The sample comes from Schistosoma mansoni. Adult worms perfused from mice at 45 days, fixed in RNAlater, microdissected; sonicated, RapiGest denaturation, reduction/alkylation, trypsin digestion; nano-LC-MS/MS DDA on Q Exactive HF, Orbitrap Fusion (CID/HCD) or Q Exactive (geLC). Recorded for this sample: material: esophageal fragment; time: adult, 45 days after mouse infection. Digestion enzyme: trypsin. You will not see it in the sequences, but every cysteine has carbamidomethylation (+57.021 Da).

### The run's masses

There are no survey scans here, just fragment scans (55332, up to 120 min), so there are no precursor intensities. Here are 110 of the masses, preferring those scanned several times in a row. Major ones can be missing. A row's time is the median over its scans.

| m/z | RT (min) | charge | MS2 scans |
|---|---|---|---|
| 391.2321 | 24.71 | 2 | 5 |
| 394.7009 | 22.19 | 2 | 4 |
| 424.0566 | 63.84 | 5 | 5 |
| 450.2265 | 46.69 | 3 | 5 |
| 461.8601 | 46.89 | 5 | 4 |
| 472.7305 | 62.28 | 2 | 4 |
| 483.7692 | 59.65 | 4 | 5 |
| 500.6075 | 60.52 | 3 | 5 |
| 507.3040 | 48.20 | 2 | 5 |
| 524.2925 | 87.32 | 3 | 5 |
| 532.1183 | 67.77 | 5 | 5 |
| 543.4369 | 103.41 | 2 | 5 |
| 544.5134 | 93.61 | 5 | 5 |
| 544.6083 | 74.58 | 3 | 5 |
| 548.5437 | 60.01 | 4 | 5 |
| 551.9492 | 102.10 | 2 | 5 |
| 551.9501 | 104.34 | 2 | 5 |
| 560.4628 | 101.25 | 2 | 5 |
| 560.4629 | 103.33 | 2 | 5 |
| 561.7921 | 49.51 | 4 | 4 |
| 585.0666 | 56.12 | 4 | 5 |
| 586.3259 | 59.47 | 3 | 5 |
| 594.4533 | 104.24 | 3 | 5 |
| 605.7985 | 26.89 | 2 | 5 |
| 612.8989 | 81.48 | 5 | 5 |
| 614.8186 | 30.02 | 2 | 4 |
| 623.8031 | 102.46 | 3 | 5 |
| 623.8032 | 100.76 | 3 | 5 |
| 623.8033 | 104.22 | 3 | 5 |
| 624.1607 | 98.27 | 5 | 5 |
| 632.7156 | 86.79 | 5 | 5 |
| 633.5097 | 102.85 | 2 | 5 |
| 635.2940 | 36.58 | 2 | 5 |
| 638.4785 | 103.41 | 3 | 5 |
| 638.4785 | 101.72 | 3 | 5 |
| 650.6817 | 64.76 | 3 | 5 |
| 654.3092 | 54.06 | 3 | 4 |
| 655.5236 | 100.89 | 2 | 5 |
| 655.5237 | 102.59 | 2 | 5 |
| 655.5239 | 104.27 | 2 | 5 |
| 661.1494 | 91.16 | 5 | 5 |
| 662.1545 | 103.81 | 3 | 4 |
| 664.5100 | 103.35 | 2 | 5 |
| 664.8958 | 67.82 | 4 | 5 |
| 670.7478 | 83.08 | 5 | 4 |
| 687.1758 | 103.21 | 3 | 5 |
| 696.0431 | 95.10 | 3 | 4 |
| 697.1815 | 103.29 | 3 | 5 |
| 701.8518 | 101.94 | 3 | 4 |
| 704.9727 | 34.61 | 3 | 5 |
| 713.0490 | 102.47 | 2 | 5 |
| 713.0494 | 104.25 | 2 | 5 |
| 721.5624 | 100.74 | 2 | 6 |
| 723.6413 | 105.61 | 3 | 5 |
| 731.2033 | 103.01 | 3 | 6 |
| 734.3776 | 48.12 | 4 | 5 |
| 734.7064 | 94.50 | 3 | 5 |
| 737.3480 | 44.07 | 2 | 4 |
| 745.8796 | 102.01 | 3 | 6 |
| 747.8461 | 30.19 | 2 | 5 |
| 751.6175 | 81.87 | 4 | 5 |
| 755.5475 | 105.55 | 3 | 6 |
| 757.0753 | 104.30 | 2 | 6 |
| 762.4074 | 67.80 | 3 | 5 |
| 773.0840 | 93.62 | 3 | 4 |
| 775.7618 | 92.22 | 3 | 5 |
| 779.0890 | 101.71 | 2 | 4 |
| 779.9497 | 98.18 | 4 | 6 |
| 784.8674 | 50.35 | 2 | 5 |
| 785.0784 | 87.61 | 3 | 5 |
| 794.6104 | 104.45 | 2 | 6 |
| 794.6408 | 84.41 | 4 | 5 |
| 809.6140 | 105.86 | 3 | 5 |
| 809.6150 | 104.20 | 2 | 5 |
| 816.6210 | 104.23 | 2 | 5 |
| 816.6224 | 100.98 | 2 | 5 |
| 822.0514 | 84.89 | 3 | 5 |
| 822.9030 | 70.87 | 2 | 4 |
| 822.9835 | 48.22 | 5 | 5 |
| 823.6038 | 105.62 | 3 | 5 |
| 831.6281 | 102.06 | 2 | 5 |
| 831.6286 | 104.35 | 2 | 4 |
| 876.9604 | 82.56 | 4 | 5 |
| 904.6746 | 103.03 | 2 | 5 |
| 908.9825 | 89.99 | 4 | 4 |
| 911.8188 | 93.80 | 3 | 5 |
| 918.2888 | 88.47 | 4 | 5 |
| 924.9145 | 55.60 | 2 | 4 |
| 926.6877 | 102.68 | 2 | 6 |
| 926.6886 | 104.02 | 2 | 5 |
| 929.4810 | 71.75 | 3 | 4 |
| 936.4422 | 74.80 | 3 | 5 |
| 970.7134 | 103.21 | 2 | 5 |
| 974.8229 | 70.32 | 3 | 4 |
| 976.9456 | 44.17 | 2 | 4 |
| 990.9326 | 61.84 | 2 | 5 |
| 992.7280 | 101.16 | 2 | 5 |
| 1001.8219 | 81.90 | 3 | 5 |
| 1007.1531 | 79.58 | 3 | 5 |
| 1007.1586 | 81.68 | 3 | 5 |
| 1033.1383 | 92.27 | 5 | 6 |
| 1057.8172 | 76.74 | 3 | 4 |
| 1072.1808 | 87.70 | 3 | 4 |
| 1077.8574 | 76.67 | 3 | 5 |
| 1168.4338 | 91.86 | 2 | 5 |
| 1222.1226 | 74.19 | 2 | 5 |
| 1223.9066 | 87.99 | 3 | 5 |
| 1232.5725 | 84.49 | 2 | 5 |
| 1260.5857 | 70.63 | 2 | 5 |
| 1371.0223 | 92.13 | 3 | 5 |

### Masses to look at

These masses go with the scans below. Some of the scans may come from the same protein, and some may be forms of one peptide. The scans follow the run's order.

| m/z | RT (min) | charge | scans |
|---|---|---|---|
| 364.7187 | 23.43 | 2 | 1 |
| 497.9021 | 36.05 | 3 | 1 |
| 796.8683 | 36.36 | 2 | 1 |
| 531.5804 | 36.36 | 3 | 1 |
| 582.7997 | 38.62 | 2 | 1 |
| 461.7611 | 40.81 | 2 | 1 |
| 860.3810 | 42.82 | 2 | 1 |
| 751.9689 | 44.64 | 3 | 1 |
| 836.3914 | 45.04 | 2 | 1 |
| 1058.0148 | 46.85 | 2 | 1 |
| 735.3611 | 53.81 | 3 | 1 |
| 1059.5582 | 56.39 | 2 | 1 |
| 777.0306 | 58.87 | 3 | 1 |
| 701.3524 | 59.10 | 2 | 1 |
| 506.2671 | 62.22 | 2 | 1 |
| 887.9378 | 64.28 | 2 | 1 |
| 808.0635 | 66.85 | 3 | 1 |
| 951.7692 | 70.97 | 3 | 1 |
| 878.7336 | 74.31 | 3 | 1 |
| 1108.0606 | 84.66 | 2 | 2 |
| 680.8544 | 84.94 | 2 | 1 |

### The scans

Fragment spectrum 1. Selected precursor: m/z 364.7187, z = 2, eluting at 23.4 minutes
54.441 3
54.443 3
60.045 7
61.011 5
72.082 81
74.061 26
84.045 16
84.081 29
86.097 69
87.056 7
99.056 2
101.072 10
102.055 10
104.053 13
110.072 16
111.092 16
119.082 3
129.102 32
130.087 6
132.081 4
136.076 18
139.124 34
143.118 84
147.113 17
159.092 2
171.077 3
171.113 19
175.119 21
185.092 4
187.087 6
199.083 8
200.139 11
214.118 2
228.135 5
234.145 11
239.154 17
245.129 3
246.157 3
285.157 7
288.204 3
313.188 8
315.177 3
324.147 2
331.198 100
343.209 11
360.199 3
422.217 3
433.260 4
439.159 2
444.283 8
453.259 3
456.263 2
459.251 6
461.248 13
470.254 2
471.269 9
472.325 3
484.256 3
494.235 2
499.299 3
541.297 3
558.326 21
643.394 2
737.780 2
Proposed sequence: AVNIPSK (prob. 0.99)
Source protein: Phosphorylase b kinase regulatory subunit (A0A3Q0KRG1)
Peak annotations:
* 60.045 = imm(S)
* 72.082 = imm(V)
* 84.081 = imm(K-NH3)
* 86.097 = imm(L/I)
* 87.056 = imm(N)
* 129.102 = y1-H2O
* 130.087 = y1-NH3
* 143.118 = a2
* 147.113 = y1
* 171.113 = b2
* 185.092 = PS internal
* 200.139 = NI-CO internal
* 214.118 = VN internal
* 228.135 = NI internal
* 234.145 = y2
* 285.157 = b3
* 313.188 = y3-H2O
* 331.198 = y3
* 444.283 = y4
* 541.297 = y5-NH3
* 558.326 = y5

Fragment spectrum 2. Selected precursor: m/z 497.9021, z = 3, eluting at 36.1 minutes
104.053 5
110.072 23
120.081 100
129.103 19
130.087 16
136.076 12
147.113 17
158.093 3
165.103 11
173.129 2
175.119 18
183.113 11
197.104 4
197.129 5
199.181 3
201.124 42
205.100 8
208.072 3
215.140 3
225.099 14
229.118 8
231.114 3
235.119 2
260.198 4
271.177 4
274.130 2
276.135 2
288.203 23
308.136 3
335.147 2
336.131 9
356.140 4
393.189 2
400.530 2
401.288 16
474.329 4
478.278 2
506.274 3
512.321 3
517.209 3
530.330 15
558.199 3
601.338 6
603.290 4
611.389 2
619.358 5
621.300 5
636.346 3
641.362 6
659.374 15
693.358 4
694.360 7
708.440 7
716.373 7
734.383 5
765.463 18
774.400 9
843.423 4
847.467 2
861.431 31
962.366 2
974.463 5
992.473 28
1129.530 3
Proposed sequence: FQSHMSDEEIIR (prob. 0.99)
Source protein: Phosphorylase b kinase regulatory subunit (A0A3Q0KRG1)
Peak annotations:
* 104.053 = imm(M)
* 110.072 = imm(H)
* 120.081 = imm(F)
* 158.093 = y1-NH3
* 175.119 = y1
* 197.104 = SH-CO internal
* 225.099 = SH internal
* 271.177 = y2-NH3
* 276.135 = b2
* 288.203 = y2
* 356.140 = SHM internal
* 401.288 = y3
* 512.321 = y4-H2O
* 530.330 = y4
* 641.362 = y5-H2O
* 659.374 = y5
* 774.400 = y6
* 843.423 = y7-H2O
* 861.431 = y7
* 962.366 = b8
* 974.463 = y8-H2O
* 992.473 = y8
* 1129.530 = y9

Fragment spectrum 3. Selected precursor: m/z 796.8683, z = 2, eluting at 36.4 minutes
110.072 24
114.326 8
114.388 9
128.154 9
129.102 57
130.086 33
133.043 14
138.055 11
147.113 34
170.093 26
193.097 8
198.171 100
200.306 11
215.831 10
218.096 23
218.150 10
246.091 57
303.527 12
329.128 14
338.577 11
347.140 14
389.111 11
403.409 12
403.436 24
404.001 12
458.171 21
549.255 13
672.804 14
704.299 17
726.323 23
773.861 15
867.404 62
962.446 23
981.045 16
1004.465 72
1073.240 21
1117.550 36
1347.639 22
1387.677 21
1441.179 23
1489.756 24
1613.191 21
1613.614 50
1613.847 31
Proposed sequence: NMTELHASSICMAK (prob. 0.99)
Source protein: Phosphorylase b kinase regulatory subunit (A0A3Q0KRG1)
Peak annotations:
* 110.072 = imm(H)
* 129.102 = y1-H2O
* 130.086 = y1-NH3
* 133.043 = imm(C(cam))
* 147.113 = y1
* 218.096 = a2
* 218.150 = y2
* 246.091 = b2
* 329.128 = b3-H2O
* 347.140 = b3
* 458.171 = b4-H2O
* 726.323 = b6
* 867.404 = y8
* 1004.465 = y9
* 1117.550 = y10
* 1347.639 = y12

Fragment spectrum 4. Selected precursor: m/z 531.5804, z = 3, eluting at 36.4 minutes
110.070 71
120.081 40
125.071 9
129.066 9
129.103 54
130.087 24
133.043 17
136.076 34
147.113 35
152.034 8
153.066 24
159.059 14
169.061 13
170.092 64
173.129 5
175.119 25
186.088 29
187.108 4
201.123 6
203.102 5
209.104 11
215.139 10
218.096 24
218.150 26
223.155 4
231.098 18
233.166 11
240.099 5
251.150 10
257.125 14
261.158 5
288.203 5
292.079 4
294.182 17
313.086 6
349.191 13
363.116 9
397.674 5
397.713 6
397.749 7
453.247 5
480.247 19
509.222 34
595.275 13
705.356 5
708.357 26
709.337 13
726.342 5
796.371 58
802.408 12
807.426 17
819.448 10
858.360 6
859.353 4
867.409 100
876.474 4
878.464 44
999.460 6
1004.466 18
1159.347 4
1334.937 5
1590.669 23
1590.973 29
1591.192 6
Same neutral mass as scan 3, at another charge and at about the same time. Recurring here: scan 3's y1, y2, y8 and y9.
Proposed sequence: NMTELHASSICMAK (prob. 0.99)
Source protein: Phosphorylase b kinase regulatory subunit (A0A3Q0KRG1)
Peak annotations:
* 110.070 = imm(H)
* 129.103 = y1-H2O
* 130.087 = y1-NH3
* 133.043 = imm(C(cam))
* 147.113 = y1
* 201.123 = y2-NH3
* 218.096 = a2
* 218.150 = y2
* 349.191 = y3
* 363.116 = CMA internal
* 509.222 = y4
* 709.337 = y6
* 796.371 = y7
* 867.409 = y8
* 1004.466 = y9

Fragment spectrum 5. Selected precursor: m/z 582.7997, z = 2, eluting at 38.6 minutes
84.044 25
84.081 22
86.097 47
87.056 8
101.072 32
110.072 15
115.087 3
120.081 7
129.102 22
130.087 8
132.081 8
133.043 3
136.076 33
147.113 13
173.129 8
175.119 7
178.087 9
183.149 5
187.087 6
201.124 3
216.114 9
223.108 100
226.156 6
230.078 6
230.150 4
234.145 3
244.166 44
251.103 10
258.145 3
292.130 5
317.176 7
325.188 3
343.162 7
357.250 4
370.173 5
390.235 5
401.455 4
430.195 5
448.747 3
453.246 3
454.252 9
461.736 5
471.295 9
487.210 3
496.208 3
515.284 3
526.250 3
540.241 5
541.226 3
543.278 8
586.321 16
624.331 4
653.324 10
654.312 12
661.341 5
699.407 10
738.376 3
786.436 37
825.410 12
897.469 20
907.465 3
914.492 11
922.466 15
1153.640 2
Proposed sequence: SYQSLDNLPK (prob. 0.99)
Source protein: Phosphorylase b kinase regulatory subunit (A0A3Q0KRG1)
Peak annotations:
* 84.044 = imm(Q-NH3)
* 84.081 = imm(K-NH3)
* 86.097 = imm(L/I)
* 87.056 = imm(N)
* 101.072 = imm(Q)
* 129.102 = y1-H2O
* 130.087 = y1-NH3
* 136.076 = imm(Y)
* 147.113 = y1
* 173.129 = SL-CO internal
* 201.124 = SL internal
* 223.108 = a2
* 226.156 = y2-H2O
* 230.078 = DN internal
* 244.166 = y2
* 251.103 = b2
* 292.130 = YQ internal
* 325.188 = NLP internal
* 343.162 = LDN internal
* 357.250 = y3
* 430.195 = SLDN internal
* 448.747 = y8-H2O++
* 471.295 = y4
* 586.321 = y5
* 699.407 = y6
* 786.436 = y7
* 897.469 = y8-NH3
* 914.492 = y8
Probable second peptide in the scan: GWPSNAYGVSK, 2+, precursor 583.29. Ions: y2 234.145, y4 390.235, y6 624.331, y7 738.376, y8 825.410, y9 922.466

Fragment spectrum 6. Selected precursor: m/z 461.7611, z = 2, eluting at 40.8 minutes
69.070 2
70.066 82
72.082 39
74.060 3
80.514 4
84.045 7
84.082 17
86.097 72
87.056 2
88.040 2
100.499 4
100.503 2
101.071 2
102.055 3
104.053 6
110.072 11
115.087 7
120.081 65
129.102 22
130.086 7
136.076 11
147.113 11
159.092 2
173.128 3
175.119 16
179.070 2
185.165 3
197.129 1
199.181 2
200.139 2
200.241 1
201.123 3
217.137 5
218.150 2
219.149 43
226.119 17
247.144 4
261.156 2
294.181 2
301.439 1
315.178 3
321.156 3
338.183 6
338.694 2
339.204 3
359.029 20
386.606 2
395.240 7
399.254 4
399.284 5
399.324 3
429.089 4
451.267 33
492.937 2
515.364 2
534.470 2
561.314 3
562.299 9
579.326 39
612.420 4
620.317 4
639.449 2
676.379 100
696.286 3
Proposed sequence: FVPQIYR (prob. 0.98)
Source protein: PID domain-containing protein (A0A3Q0KLQ8)
Peak annotations:
* 70.066 = imm(P)
* 72.082 = imm(V)
* 84.045 = imm(Q-NH3)
* 86.097 = imm(L/I)
* 101.071 = imm(Q)
* 120.081 = imm(F)
* 136.076 = imm(Y)
* 175.119 = y1
* 197.129 = VP internal
* 219.149 = a2
* 226.119 = PQ internal
* 247.144 = b2
* 321.156 = y2-NH3
* 338.183 = y2
* 338.694 = y5++
* 339.204 = PQI internal
* 451.267 = y3
* 561.314 = y4-H2O
* 562.299 = y4-NH3
* 579.326 = y4
* 676.379 = y5

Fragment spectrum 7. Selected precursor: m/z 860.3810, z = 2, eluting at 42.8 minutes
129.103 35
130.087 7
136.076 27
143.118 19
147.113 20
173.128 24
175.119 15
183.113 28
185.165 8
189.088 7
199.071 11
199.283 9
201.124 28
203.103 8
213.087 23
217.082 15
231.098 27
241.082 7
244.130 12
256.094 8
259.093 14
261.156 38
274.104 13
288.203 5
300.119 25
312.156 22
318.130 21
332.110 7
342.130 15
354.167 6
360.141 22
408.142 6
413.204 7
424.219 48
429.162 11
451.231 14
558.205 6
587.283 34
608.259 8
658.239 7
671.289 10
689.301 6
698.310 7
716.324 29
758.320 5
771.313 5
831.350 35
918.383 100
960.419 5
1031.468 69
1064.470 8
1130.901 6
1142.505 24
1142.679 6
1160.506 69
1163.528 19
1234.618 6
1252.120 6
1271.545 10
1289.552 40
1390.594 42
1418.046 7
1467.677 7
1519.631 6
Proposed sequence: LSETEELSDEYYNK (prob. 0.99)
Source protein: Vacuolar protein sorting-associated protein 35 (A0A3Q0KT62)
Peak annotations:
* 129.103 = y1-H2O
* 130.087 = y1-NH3
* 136.076 = imm(Y)
* 147.113 = y1
* 173.128 = a2
* 183.113 = b2-H2O
* 189.088 = SE-CO internal
* 199.071 = SE-H2O internal
* 201.124 = b2
* 203.103 = ET-CO internal
* 213.087 = ET-H2O internal
* 217.082 = SE internal
* 231.098 = ET internal
* 241.082 = EE-H2O internal
* 244.130 = y2-NH3
* 259.093 = EE internal
* 261.156 = y2
* 300.119 = SET-H2O internal
* 312.156 = b3-H2O
* 318.130 = SET internal
* 332.110 = SDE internal
* 342.130 = ETE-H2O internal
* 360.141 = ETE internal
* 408.142 = DEY internal
* 413.204 = b4-H2O
* 424.219 = y3
* 587.283 = y4
* 671.289 = b6-H2O
* 689.301 = b6
* 698.310 = y5-H2O
* 716.324 = y5
* 831.350 = y6
* 918.383 = y7
* 1031.468 = y8
* 1142.505 = y9-H2O
* 1160.506 = y9
* 1271.545 = y10-H2O
* 1289.552 = y10
* 1390.594 = y11
* 1519.631 = y12

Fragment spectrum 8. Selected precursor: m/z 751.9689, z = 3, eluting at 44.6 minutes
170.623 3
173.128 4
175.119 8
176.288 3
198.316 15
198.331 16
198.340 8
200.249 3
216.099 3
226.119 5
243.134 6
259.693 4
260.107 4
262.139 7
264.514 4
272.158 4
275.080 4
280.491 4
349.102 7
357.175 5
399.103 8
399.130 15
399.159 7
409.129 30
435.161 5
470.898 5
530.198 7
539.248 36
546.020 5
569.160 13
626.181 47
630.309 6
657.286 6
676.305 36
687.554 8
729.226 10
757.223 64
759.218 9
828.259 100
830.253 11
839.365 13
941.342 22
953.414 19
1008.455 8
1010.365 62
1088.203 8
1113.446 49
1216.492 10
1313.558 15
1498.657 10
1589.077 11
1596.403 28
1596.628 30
Proposed sequence: CQ(-17.03)HCGMALSICNYHGGYDK (prob. 0.75)
Source protein: Putative nebulin (A0A5K4ESH2), if the peptide is right
Peak annotations:
* 260.107 = GMA internal
* 262.139 = y2
* 275.080 = CN internal
* 349.102 = CGM internal
* 409.129 = b3
* 539.248 = y5
* 569.160 = b4
* 626.181 = b5
* 657.286 = y11++
* 676.305 = y6
* 729.226 = a6
* 757.223 = b6
* 828.259 = b7
* 839.365 = y7
* 941.342 = b8
* 953.414 = y8
* 1010.365 = b9-H2O
* 1113.446 = y9
* 1313.558 = y11

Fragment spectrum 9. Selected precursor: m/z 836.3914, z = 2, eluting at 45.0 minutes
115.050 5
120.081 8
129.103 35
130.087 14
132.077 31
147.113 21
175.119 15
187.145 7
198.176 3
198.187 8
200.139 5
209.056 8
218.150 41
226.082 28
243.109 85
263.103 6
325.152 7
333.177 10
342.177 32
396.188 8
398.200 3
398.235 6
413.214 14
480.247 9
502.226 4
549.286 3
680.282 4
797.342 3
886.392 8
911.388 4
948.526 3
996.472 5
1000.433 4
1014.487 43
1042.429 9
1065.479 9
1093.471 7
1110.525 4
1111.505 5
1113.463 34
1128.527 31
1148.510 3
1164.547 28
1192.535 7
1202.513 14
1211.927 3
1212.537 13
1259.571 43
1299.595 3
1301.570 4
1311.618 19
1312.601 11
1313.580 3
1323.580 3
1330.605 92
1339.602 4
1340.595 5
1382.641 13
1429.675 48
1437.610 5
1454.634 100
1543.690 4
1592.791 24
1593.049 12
Proposed sequence: no peptide assigned

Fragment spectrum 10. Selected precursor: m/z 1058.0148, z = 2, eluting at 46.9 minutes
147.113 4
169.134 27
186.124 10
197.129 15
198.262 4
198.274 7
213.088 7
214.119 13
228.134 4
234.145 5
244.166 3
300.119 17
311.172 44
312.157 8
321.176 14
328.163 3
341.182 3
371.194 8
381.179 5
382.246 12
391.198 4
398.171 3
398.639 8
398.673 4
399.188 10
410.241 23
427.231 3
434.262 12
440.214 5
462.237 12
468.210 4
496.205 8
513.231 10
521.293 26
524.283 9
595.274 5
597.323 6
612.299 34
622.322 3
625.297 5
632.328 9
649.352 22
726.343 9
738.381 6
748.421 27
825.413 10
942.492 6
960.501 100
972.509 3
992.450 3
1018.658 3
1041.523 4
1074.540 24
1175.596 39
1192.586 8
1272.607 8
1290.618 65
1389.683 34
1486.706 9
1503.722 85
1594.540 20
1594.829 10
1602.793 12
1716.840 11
Proposed sequence: SDPVNVNVDTNPDVQSLSSK (prob. 0.99)
Source protein: Vacuolar protein sorting-associated protein 35 (A0A3Q0KT62)
Peak annotations:
* 147.113 = y1
* 169.134 = PV-CO internal
* 186.124 = VN-CO internal
* 197.129 = PV internal
* 213.088 = DP internal
* 214.119 = VN internal
* 228.134 = VQ internal
* 234.145 = y2
* 300.119 = b3
* 311.172 = PVN internal
* 312.157 = DPV internal
* 321.176 = y3
* 328.163 = NVN internal
* 371.194 = a4
* 381.179 = b4-H2O
* 399.188 = b4
* 410.241 = PVNV internal
* 427.231 = VNVN internal
* 434.262 = y4
* 440.214 = PDVQ internal
* 496.205 = b5-NH3
* 513.231 = b5
* 521.293 = y5
* 524.283 = PVNVN internal
* 595.274 = b6-NH3
* 612.299 = b6
* 632.328 = y6-NH3
* 649.352 = y6
* 726.343 = b7
* 748.421 = y7
* 825.413 = b8
* 942.492 = y9-H2O
* 960.501 = y9
* 1074.540 = y10
* 1175.596 = y11
* 1272.607 = y12-H2O
* 1290.618 = y12
* 1389.683 = y13
* 1486.706 = y14-NH3
* 1503.722 = y14
* 1602.793 = y15
* 1716.840 = y16

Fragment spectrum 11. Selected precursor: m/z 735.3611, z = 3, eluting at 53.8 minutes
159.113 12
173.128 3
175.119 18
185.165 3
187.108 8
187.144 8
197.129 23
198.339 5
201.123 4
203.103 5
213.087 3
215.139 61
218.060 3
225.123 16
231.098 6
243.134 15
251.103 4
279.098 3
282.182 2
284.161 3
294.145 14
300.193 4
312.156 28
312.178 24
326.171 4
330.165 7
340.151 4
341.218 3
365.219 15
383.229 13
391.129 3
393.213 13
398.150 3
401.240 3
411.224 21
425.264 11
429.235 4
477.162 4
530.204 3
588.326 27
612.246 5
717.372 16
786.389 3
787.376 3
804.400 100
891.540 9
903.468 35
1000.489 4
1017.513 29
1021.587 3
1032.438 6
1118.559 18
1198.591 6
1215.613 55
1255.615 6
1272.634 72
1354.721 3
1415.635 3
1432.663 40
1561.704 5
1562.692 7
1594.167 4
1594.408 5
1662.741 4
Proposed sequence: ELSVITECGPTNVSEYIHR (prob. 0.99)
Source protein: Phosphorylase b kinase regulatory subunit (A0A3Q0KRG1)
Peak annotations:
* 159.113 = SV-CO internal
* 173.128 = LS-CO internal
* 175.119 = y1
* 187.108 = SV internal
* 201.123 = LS internal
* 203.103 = TE-CO internal
* 213.087 = TE-H2O internal
* 215.139 = a2
* 218.060 = CG internal
* 225.123 = b2-H2O
* 231.098 = TE internal
* 243.134 = b2
* 282.182 = LSV-H2O internal
* 300.193 = LSV internal
* 312.156 = b3-H2O
* 312.178 = y2
* 330.165 = b3
* 391.129 = TEC internal
* 401.240 = a4
* 411.224 = b4-H2O
* 425.264 = y3
* 429.235 = b4
* 588.326 = y4
* 717.372 = y5
* 786.389 = y6-H2O
* 787.376 = y6-NH3
* 804.400 = y6
* 903.468 = y7
* 1000.489 = y8-NH3
* 1017.513 = y8
* 1118.559 = y9
* 1198.591 = y10-NH3
* 1215.613 = y10
* 1255.615 = y11-NH3
* 1272.634 = y11
* 1415.635 = y12-NH3
* 1432.663 = y12
* 1561.704 = y13
* 1662.741 = y14

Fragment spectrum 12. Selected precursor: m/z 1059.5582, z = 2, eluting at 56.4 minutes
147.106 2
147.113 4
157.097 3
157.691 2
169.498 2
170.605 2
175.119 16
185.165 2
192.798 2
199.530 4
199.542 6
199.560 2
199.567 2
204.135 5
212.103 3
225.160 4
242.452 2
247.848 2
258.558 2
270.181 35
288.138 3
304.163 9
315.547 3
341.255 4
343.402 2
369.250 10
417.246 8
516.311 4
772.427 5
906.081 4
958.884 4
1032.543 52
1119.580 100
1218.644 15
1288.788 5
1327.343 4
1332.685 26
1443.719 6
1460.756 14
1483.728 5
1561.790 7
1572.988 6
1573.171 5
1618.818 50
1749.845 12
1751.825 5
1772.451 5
Proposed sequence: GVIVMGTQNVSPYQQVIER (prob. 0.99)
Source protein: Eukaryotic translation initiation factor 3 subunit E (A0A3Q0KTK9)
Peak annotations:
* 157.097 = b2
* 175.119 = y1
* 270.181 = b3
* 288.138 = VMG internal
* 304.163 = y2
* 341.255 = a4
* 369.250 = b4
* 417.246 = y3
* 516.311 = y4
* 772.427 = y6
* 1032.543 = y8
* 1119.580 = y9
* 1218.644 = y10
* 1332.685 = y11
* 1443.719 = y12-NH3
* 1460.756 = y12
* 1561.790 = y13
* 1618.818 = y14
* 1749.845 = y15

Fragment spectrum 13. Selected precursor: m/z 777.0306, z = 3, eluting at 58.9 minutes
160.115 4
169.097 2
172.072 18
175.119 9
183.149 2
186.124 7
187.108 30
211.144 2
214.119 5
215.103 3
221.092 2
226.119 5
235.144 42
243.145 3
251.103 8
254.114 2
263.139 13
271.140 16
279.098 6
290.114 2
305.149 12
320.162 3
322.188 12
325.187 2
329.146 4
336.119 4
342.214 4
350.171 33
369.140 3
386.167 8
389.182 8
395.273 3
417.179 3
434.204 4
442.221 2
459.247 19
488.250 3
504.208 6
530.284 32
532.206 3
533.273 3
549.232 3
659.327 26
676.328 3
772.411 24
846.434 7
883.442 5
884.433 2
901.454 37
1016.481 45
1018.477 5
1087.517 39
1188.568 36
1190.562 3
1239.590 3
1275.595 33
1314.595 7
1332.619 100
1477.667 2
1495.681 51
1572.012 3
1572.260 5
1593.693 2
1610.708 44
Proposed sequence: SVYVGNVDYGSTADELEAHFR (prob. 0.99)
Source protein: Putative polyadenylate binding protein (G4VPZ5)
Peak annotations:
* 169.097 = b2-H2O
* 172.072 = GN internal
* 175.119 = y1
* 186.124 = NV-CO internal
* 187.108 = b2
* 214.119 = NV internal
* 215.103 = VD internal
* 221.092 = YG internal
* 235.144 = VY-CO internal
* 251.103 = DY-CO internal
* 263.139 = VY internal
* 271.140 = VGN internal
* 279.098 = DY internal
* 320.162 = YVG internal
* 322.188 = y2
* 329.146 = NVD internal
* 336.119 = DYG internal
* 350.171 = b3
* 386.167 = GNVD internal
* 434.204 = YVGN internal
* 442.221 = y3-NH3
* 459.247 = y3
* 488.250 = b5-H2O
* 530.284 = y4
* 659.327 = y5
* 772.411 = y6
* 883.442 = y7-H2O
* 884.433 = y7-NH3
* 901.454 = y7
* 1016.481 = y8
* 1087.517 = y9
* 1188.568 = y10
* 1275.595 = y11
* 1332.619 = y12
* 1477.667 = y13-H2O
* 1495.681 = y13
* 1593.693 = y14-NH3
* 1610.708 = y14

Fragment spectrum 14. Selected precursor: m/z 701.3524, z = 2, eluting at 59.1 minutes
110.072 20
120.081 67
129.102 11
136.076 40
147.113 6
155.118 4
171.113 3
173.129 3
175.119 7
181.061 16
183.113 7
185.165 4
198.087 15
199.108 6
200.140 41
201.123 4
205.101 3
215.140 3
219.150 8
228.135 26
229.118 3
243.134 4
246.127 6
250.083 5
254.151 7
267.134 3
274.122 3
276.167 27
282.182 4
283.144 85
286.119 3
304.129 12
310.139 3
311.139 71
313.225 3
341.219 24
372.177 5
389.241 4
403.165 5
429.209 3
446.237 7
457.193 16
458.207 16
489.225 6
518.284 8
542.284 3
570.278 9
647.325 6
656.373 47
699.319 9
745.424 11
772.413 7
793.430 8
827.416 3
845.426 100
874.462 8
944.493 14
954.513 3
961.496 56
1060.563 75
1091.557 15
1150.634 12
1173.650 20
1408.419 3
Proposed sequence: FYFVPTEELEK (prob. 0.99)
Source protein: Phosphorylase b kinase regulatory subunit (A0A3Q0KRG1)
Peak annotations:
* 120.081 = imm(F)
* 129.102 = y1-H2O
* 136.076 = imm(Y)
* 147.113 = y1
* 171.113 = PT-CO internal
* 199.108 = PT internal
* 215.140 = EL-CO internal
* 243.134 = EL internal
* 283.144 = a2
* 311.139 = b2
* 372.177 = EEL internal
* 389.241 = y3
* 457.193 = PTEE internal
* 458.207 = b3
* 518.284 = y4
* 570.278 = PTEEL internal
* 647.325 = y5
* 699.319 = PTEELE internal
* 827.416 = y7-H2O
* 845.426 = y7
* 944.493 = y8
* 1091.557 = y9
Probable second peptide in the scan: NLIVSELQLDTR, 2+, precursor 700.89. Ions: y1 175.119, b2 228.135, y2 276.167, b3 341.219, y6 745.424, y7 874.462, y8 961.496, y9 1060.563, y10 1173.650

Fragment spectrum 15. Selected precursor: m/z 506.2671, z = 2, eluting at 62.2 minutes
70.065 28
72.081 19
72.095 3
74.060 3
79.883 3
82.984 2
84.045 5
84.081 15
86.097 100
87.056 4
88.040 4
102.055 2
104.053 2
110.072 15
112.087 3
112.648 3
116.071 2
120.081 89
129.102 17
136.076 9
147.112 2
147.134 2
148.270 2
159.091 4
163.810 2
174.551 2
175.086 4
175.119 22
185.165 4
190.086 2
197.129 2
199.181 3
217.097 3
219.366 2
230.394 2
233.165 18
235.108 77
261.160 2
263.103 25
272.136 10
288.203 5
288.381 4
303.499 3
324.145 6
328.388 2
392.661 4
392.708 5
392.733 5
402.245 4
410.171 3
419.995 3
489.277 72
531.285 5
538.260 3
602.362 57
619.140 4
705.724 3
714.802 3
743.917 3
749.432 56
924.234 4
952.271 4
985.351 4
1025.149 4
Proposed sequence: DFFISLNR (prob. 0.99)
Source protein: Putative cationic amino acid transporter (G4VCH8)
Peak annotations:
* 86.097 = imm(L/I)
* 87.056 = imm(N)
* 88.040 = a1
* 112.087 = imm(R-NH3)
* 120.081 = imm(F)
* 175.119 = y1
* 233.165 = FI-CO internal
* 235.108 = a2
* 261.160 = FI internal
* 263.103 = b2
* 272.136 = y2-NH3
* 402.245 = y3
* 410.171 = b3
* 489.277 = y4
* 602.362 = y5
* 749.432 = y6

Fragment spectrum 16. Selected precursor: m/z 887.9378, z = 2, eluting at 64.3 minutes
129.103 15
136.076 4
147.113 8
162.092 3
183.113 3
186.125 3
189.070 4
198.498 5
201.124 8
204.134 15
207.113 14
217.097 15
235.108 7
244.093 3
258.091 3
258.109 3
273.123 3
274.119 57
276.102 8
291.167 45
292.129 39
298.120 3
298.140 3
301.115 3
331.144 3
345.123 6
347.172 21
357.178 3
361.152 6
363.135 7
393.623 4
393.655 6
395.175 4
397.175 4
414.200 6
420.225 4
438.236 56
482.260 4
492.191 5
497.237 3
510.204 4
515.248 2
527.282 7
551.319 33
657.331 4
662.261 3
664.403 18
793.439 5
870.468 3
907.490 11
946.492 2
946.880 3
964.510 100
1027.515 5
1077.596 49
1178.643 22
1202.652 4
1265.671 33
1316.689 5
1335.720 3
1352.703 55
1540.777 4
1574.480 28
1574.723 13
Proposed sequence: FSGMSSTLGNELLFSGK (prob. 0.99)
Source protein: Phosphorylase b kinase regulatory subunit (A0A3Q0KRG1)
Peak annotations:
* 129.103 = y1-H2O
* 147.113 = y1
* 186.125 = y2-H2O
* 189.070 = GM internal
* 204.134 = y2
* 207.113 = a2
* 217.097 = b2-H2O
* 235.108 = b2
* 244.093 = NE internal
* 258.091 = SGM-H2O internal
* 274.119 = b3-H2O
* 276.102 = SGM internal
* 291.167 = y3
* 292.129 = b3
* 301.115 = GNE internal
* 357.178 = NEL internal
* 363.135 = SGMS internal
* 414.200 = LGNE internal
* 420.225 = y4-H2O
* 438.236 = y4
* 492.191 = b5-H2O
* 510.204 = b5
* 551.319 = y5
* 664.403 = y6
* 793.439 = y7
* 907.490 = y8
* 946.492 = y9-H2O
* 964.510 = y9
* 1077.596 = y10
* 1178.643 = y11
* 1265.671 = y12
* 1352.703 = y13
* 1540.777 = y15

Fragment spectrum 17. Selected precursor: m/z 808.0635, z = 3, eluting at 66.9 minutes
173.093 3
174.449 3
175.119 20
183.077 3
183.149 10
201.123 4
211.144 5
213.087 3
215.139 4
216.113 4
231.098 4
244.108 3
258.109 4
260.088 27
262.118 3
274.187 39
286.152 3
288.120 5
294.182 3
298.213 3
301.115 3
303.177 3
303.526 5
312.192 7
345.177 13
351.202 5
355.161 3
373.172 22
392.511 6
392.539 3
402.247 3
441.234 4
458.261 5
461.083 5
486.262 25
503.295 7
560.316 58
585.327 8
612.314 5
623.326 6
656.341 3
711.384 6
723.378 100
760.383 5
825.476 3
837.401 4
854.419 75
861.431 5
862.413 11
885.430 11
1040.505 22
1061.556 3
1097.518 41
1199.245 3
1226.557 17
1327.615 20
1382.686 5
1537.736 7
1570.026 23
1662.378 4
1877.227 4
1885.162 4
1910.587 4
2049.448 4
Proposed sequence: SGDIIVNGEPITEGWMYGTVQR (prob. 0.99)
Source protein: Putative nebulin (A0A5K4ESH2)
Peak annotations:
* 175.119 = y1
* 183.149 = PI-CO internal
* 201.123 = TV internal
* 211.144 = PI internal
* 213.087 = TE-H2O internal
* 215.139 = IT internal
* 216.113 = GW-CO internal
* 231.098 = TE internal
* 244.108 = GW internal
* 260.088 = b3
* 286.152 = y2-NH3
* 288.120 = TEG internal
* 294.182 = PIT-H2O internal
* 301.115 = NGE internal
* 303.177 = y2
* 312.192 = PIT internal
* 345.177 = a4
* 355.161 = b4-H2O
* 373.172 = b4
* 402.247 = y3
* 441.234 = EPIT internal
* 458.261 = a5
* 486.262 = b5
* 503.295 = y4
* 560.316 = y5
* 585.327 = b6
* 723.378 = y6
* 760.383 = y13-H2O++
* 837.401 = y7-NH3
* 854.419 = y7
* 862.413 = y15++
* 885.430 = b9
* 1040.505 = y8
* 1097.518 = y9
* 1226.557 = y10
* 1327.615 = y11
* 1382.686 = b14
* 1537.736 = y13

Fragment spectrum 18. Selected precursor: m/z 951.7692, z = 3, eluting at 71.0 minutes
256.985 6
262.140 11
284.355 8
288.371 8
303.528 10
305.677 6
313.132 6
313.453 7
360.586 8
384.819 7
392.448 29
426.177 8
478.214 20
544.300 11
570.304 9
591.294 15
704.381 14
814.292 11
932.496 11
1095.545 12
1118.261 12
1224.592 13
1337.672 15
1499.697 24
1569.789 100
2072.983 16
Proposed sequence: ETPNNSNN(+0.98)SFHSWLEYDILLSEDK (prob. 0.20); or ETPNNSN(+0.98)NSFHSWLEYDILLSEDK (prob. 0.20); or ETPN(+0.98)NSNNSFHSWLEYDILLSEDK (prob. 0.20); or ETPNN(+0.98)SNNSFHSWLEYDILLSEDK (prob. 0.20)
Source protein: Reticulon-like protein (G4VNM5), if the peptide is right
Peak annotations, assuming the first:
* 262.140 = y2
* 478.214 = y4
* 591.294 = y5
* 704.381 = y6
* 932.496 = y8
* 1095.545 = y9
* 1224.592 = y10
* 1337.672 = y11

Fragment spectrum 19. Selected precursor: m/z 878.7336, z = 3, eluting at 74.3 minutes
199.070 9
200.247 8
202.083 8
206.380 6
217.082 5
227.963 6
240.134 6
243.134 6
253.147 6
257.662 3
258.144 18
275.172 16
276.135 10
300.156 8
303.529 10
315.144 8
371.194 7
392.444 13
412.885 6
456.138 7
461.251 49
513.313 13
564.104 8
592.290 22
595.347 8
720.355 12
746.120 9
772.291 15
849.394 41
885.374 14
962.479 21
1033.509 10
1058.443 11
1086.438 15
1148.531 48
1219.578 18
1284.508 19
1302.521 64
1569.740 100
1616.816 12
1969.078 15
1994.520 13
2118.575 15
Proposed sequence: FQDDHELSNSELADAIEQMWQK (prob. 0.99)
Source protein: GPI-anchor transamidase (A0A3Q0KCB3)
Peak annotations:
* 199.070 = SE-H2O internal
* 202.083 = SN internal
* 217.082 = SE internal
* 243.134 = EL internal
* 258.144 = y2-NH3
* 275.172 = y2
* 276.135 = b2
* 300.156 = LAD internal
* 315.144 = WQ internal
* 371.194 = IEQ internal
* 461.251 = y3
* 592.290 = y4
* 720.355 = y5
* 772.291 = b6
* 849.394 = y6
* 885.374 = b7
* 962.479 = y7
* 1033.509 = y8
* 1086.438 = b9
* 1148.531 = y9
* 1219.578 = y10
* 1284.508 = b11-H2O
* 1302.521 = b11

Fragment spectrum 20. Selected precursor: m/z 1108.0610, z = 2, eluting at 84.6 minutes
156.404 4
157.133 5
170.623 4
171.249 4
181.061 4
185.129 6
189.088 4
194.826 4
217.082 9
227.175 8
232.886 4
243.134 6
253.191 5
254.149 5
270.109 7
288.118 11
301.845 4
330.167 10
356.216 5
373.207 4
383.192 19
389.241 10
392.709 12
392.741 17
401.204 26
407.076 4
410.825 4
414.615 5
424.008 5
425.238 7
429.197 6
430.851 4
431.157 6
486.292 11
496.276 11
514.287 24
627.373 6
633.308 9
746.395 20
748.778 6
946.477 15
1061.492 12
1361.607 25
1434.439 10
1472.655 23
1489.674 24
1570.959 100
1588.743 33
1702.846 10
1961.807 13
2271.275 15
Proposed sequence: LASEILVQNWDEALEDLEK (prob. 0.99)
Source protein: Eukaryotic translation initiation factor 3 subunit E (A0A3Q0KTK9)
Peak annotations:
* 157.133 = a2
* 185.129 = b2
* 189.088 = SE-CO internal
* 217.082 = SE internal
* 227.175 = IL internal
* 243.134 = EI internal
* 254.149 = b3-H2O
* 270.109 = ASE-H2O internal
* 288.118 = ASE internal
* 330.167 = SEI internal
* 356.216 = EIL internal
* 373.207 = a4
* 383.192 = b4-H2O
* 389.241 = y3
* 401.204 = b4
* 429.197 = DEAL internal
* 431.157 = WDE internal
* 486.292 = a5
* 496.276 = b5-H2O
* 514.287 = b5
* 627.373 = b6
* 633.308 = y5
* 746.395 = y6
* 946.477 = y8
* 1061.492 = y9
* 1361.607 = y11
* 1472.655 = y12-NH3
* 1489.674 = y12
* 1588.743 = y13

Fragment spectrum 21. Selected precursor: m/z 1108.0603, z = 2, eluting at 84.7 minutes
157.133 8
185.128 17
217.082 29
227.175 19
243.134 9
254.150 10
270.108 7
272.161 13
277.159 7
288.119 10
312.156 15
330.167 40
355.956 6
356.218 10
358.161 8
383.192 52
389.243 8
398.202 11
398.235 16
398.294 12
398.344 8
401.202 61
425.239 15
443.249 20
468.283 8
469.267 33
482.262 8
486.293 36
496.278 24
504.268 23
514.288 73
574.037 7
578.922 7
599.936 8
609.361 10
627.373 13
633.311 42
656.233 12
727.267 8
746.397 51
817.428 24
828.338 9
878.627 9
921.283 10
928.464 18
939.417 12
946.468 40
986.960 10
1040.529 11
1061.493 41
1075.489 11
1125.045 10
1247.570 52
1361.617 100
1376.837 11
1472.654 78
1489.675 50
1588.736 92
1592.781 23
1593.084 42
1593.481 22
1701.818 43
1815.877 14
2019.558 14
Same precursor as scan 20 and at about the same time. Recurring here: that scan's y3, y5, y6, y8, y9, y11, y12 and y13.
Proposed sequence: LASEILVQNWDEALEDLEK (prob. 0.99)
Source protein: Eukaryotic translation initiation factor 3 subunit E (A0A3Q0KTK9)
Peak annotations:
* 157.133 = a2
* 185.128 = b2
* 217.082 = SE internal
* 227.175 = IL internal
* 243.134 = EI internal
* 254.150 = b3-H2O
* 270.108 = ASE-H2O internal
* 272.161 = b3
* 288.119 = ASE internal
* 312.156 = SEI-H2O internal
* 330.167 = SEI internal
* 356.218 = EIL internal
* 358.161 = LED internal
* 383.192 = b4-H2O
* 389.243 = y3
* 401.202 = b4
* 443.249 = SEIL internal
* 486.293 = a5
* 496.278 = b5-H2O
* 504.268 = y4
* 514.288 = b5
* 609.361 = b6-H2O
* 627.373 = b6
* 633.311 = y5
* 746.397 = y6
* 817.428 = y7
* 928.464 = y8-H2O
* 946.468 = y8
* 1061.493 = y9
* 1247.570 = y10
* 1361.617 = y11
* 1472.654 = y12-NH3
* 1489.675 = y12
* 1588.736 = y13
* 1701.818 = y14

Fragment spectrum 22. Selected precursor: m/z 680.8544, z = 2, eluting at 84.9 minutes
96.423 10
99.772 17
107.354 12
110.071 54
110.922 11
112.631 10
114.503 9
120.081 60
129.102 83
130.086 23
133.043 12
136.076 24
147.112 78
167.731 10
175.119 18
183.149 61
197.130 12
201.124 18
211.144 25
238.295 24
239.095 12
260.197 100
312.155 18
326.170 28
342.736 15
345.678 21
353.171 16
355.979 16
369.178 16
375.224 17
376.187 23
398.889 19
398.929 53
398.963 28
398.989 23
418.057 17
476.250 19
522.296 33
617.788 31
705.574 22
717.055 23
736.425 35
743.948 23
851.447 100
Proposed sequence: (-17.03)-QTSPLDTIFDIK (prob. 0.99)
Source protein: PID domain-containing protein (A0A3Q0KLQ8)
Peak annotations:
* 120.081 = imm(F)
* 129.102 = y1-H2O
* 130.086 = y1-NH3
* 147.112 = y1
* 260.197 = y2
* 326.170 = PLD internal
* 375.224 = y3
* 376.187 = IFD internal
* 522.296 = y4
* 736.425 = y6
* 851.447 = y7

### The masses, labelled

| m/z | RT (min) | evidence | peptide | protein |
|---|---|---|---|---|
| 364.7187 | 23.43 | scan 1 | AVNIPSK | Phosphorylase b kinase regulatory subunit (A0A3Q0KRG1) |
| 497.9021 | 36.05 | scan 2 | FQSHMSDEEIIR | Phosphorylase b kinase regulatory subunit (A0A3Q0KRG1) |
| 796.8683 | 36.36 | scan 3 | NMTELHASSICMAK | Phosphorylase b kinase regulatory subunit (A0A3Q0KRG1) |
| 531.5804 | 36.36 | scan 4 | NMTELHASSICMAK | Phosphorylase b kinase regulatory subunit (A0A3Q0KRG1) |
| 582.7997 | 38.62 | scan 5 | SYQSLDNLPK | Phosphorylase b kinase regulatory subunit (A0A3Q0KRG1) |
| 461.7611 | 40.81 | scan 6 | FVPQIYR | PID domain-containing protein (A0A3Q0KLQ8) |
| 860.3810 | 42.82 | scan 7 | LSETEELSDEYYNK | Vacuolar protein sorting-associated protein 35 (A0A3Q0KT62) |
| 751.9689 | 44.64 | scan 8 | CQ(-17.03)HCGMALSICNYHGGYDK (uncertain) | Putative nebulin (A0A5K4ESH2), if the peptide is right |
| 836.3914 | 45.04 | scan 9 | unassigned | - |
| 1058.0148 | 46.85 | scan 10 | SDPVNVNVDTNPDVQSLSSK | Vacuolar protein sorting-associated protein 35 (A0A3Q0KT62) |
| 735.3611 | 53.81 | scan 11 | ELSVITECGPTNVSEYIHR | Phosphorylase b kinase regulatory subunit (A0A3Q0KRG1) |
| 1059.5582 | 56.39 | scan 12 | GVIVMGTQNVSPYQQVIER | Eukaryotic translation initiation factor 3 subunit E (A0A3Q0KTK9) |
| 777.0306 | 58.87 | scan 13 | SVYVGNVDYGSTADELEAHFR | Putative polyadenylate binding protein (G4VPZ5) |
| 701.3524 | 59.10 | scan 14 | FYFVPTEELEK | Phosphorylase b kinase regulatory subunit (A0A3Q0KRG1) |
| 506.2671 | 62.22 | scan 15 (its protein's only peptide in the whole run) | DFFISLNR | Putative cationic amino acid transporter (G4VCH8) (rests on one peptide) |
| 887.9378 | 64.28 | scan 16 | FSGMSSTLGNELLFSGK | Phosphorylase b kinase regulatory subunit (A0A3Q0KRG1) |
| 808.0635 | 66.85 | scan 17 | SGDIIVNGEPITEGWMYGTVQR | Putative nebulin (A0A5K4ESH2) |
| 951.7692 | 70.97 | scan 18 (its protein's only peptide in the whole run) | ETPNNSNN(+0.98)SFHSWLEYDILLSEDK (only a guess) | Reticulon-like protein (G4VNM5), if the peptide is right (rests on one peptide) |
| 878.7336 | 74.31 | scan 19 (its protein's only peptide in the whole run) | FQDDHELSNSELADAIEQMWQK | GPI-anchor transamidase (A0A3Q0KCB3) (rests on one peptide) |
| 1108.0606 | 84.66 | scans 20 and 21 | LASEILVQNWDEALEDLEK | Eukaryotic translation initiation factor 3 subunit E (A0A3Q0KTK9) |
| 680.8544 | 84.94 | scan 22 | (-17.03)-QTSPLDTIFDIK | PID domain-containing protein (A0A3Q0KLQ8) |

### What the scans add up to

- Scans 1, 2, 3, 4, 5, 11, 14 and 16: 7 peptides of Phosphorylase b kinase regulatory subunit (A0A3Q0KRG1). These scans cover residues 199-212, 377-387, 443-459, 662-678, 683-694 and 1000-1018 of its 1243 residues.
- Scans 6 and 22: 2 peptides of PID domain-containing protein (A0A3Q0KLQ8). These scans cover residues 39-45 and 384-395 of its 398 residues.
- Scans 7 and 10: 2 peptides of Vacuolar protein sorting-associated protein 35 (A0A3Q0KT62). These scans cover residues 931-944 and 1043-1062 of its 1070 residues.
- Scans 12, 20 and 21: 2 peptides of Eukaryotic translation initiation factor 3 subunit E (A0A3Q0KTK9). These scans cover residues 172-190 and 392-410 of its 444 residues.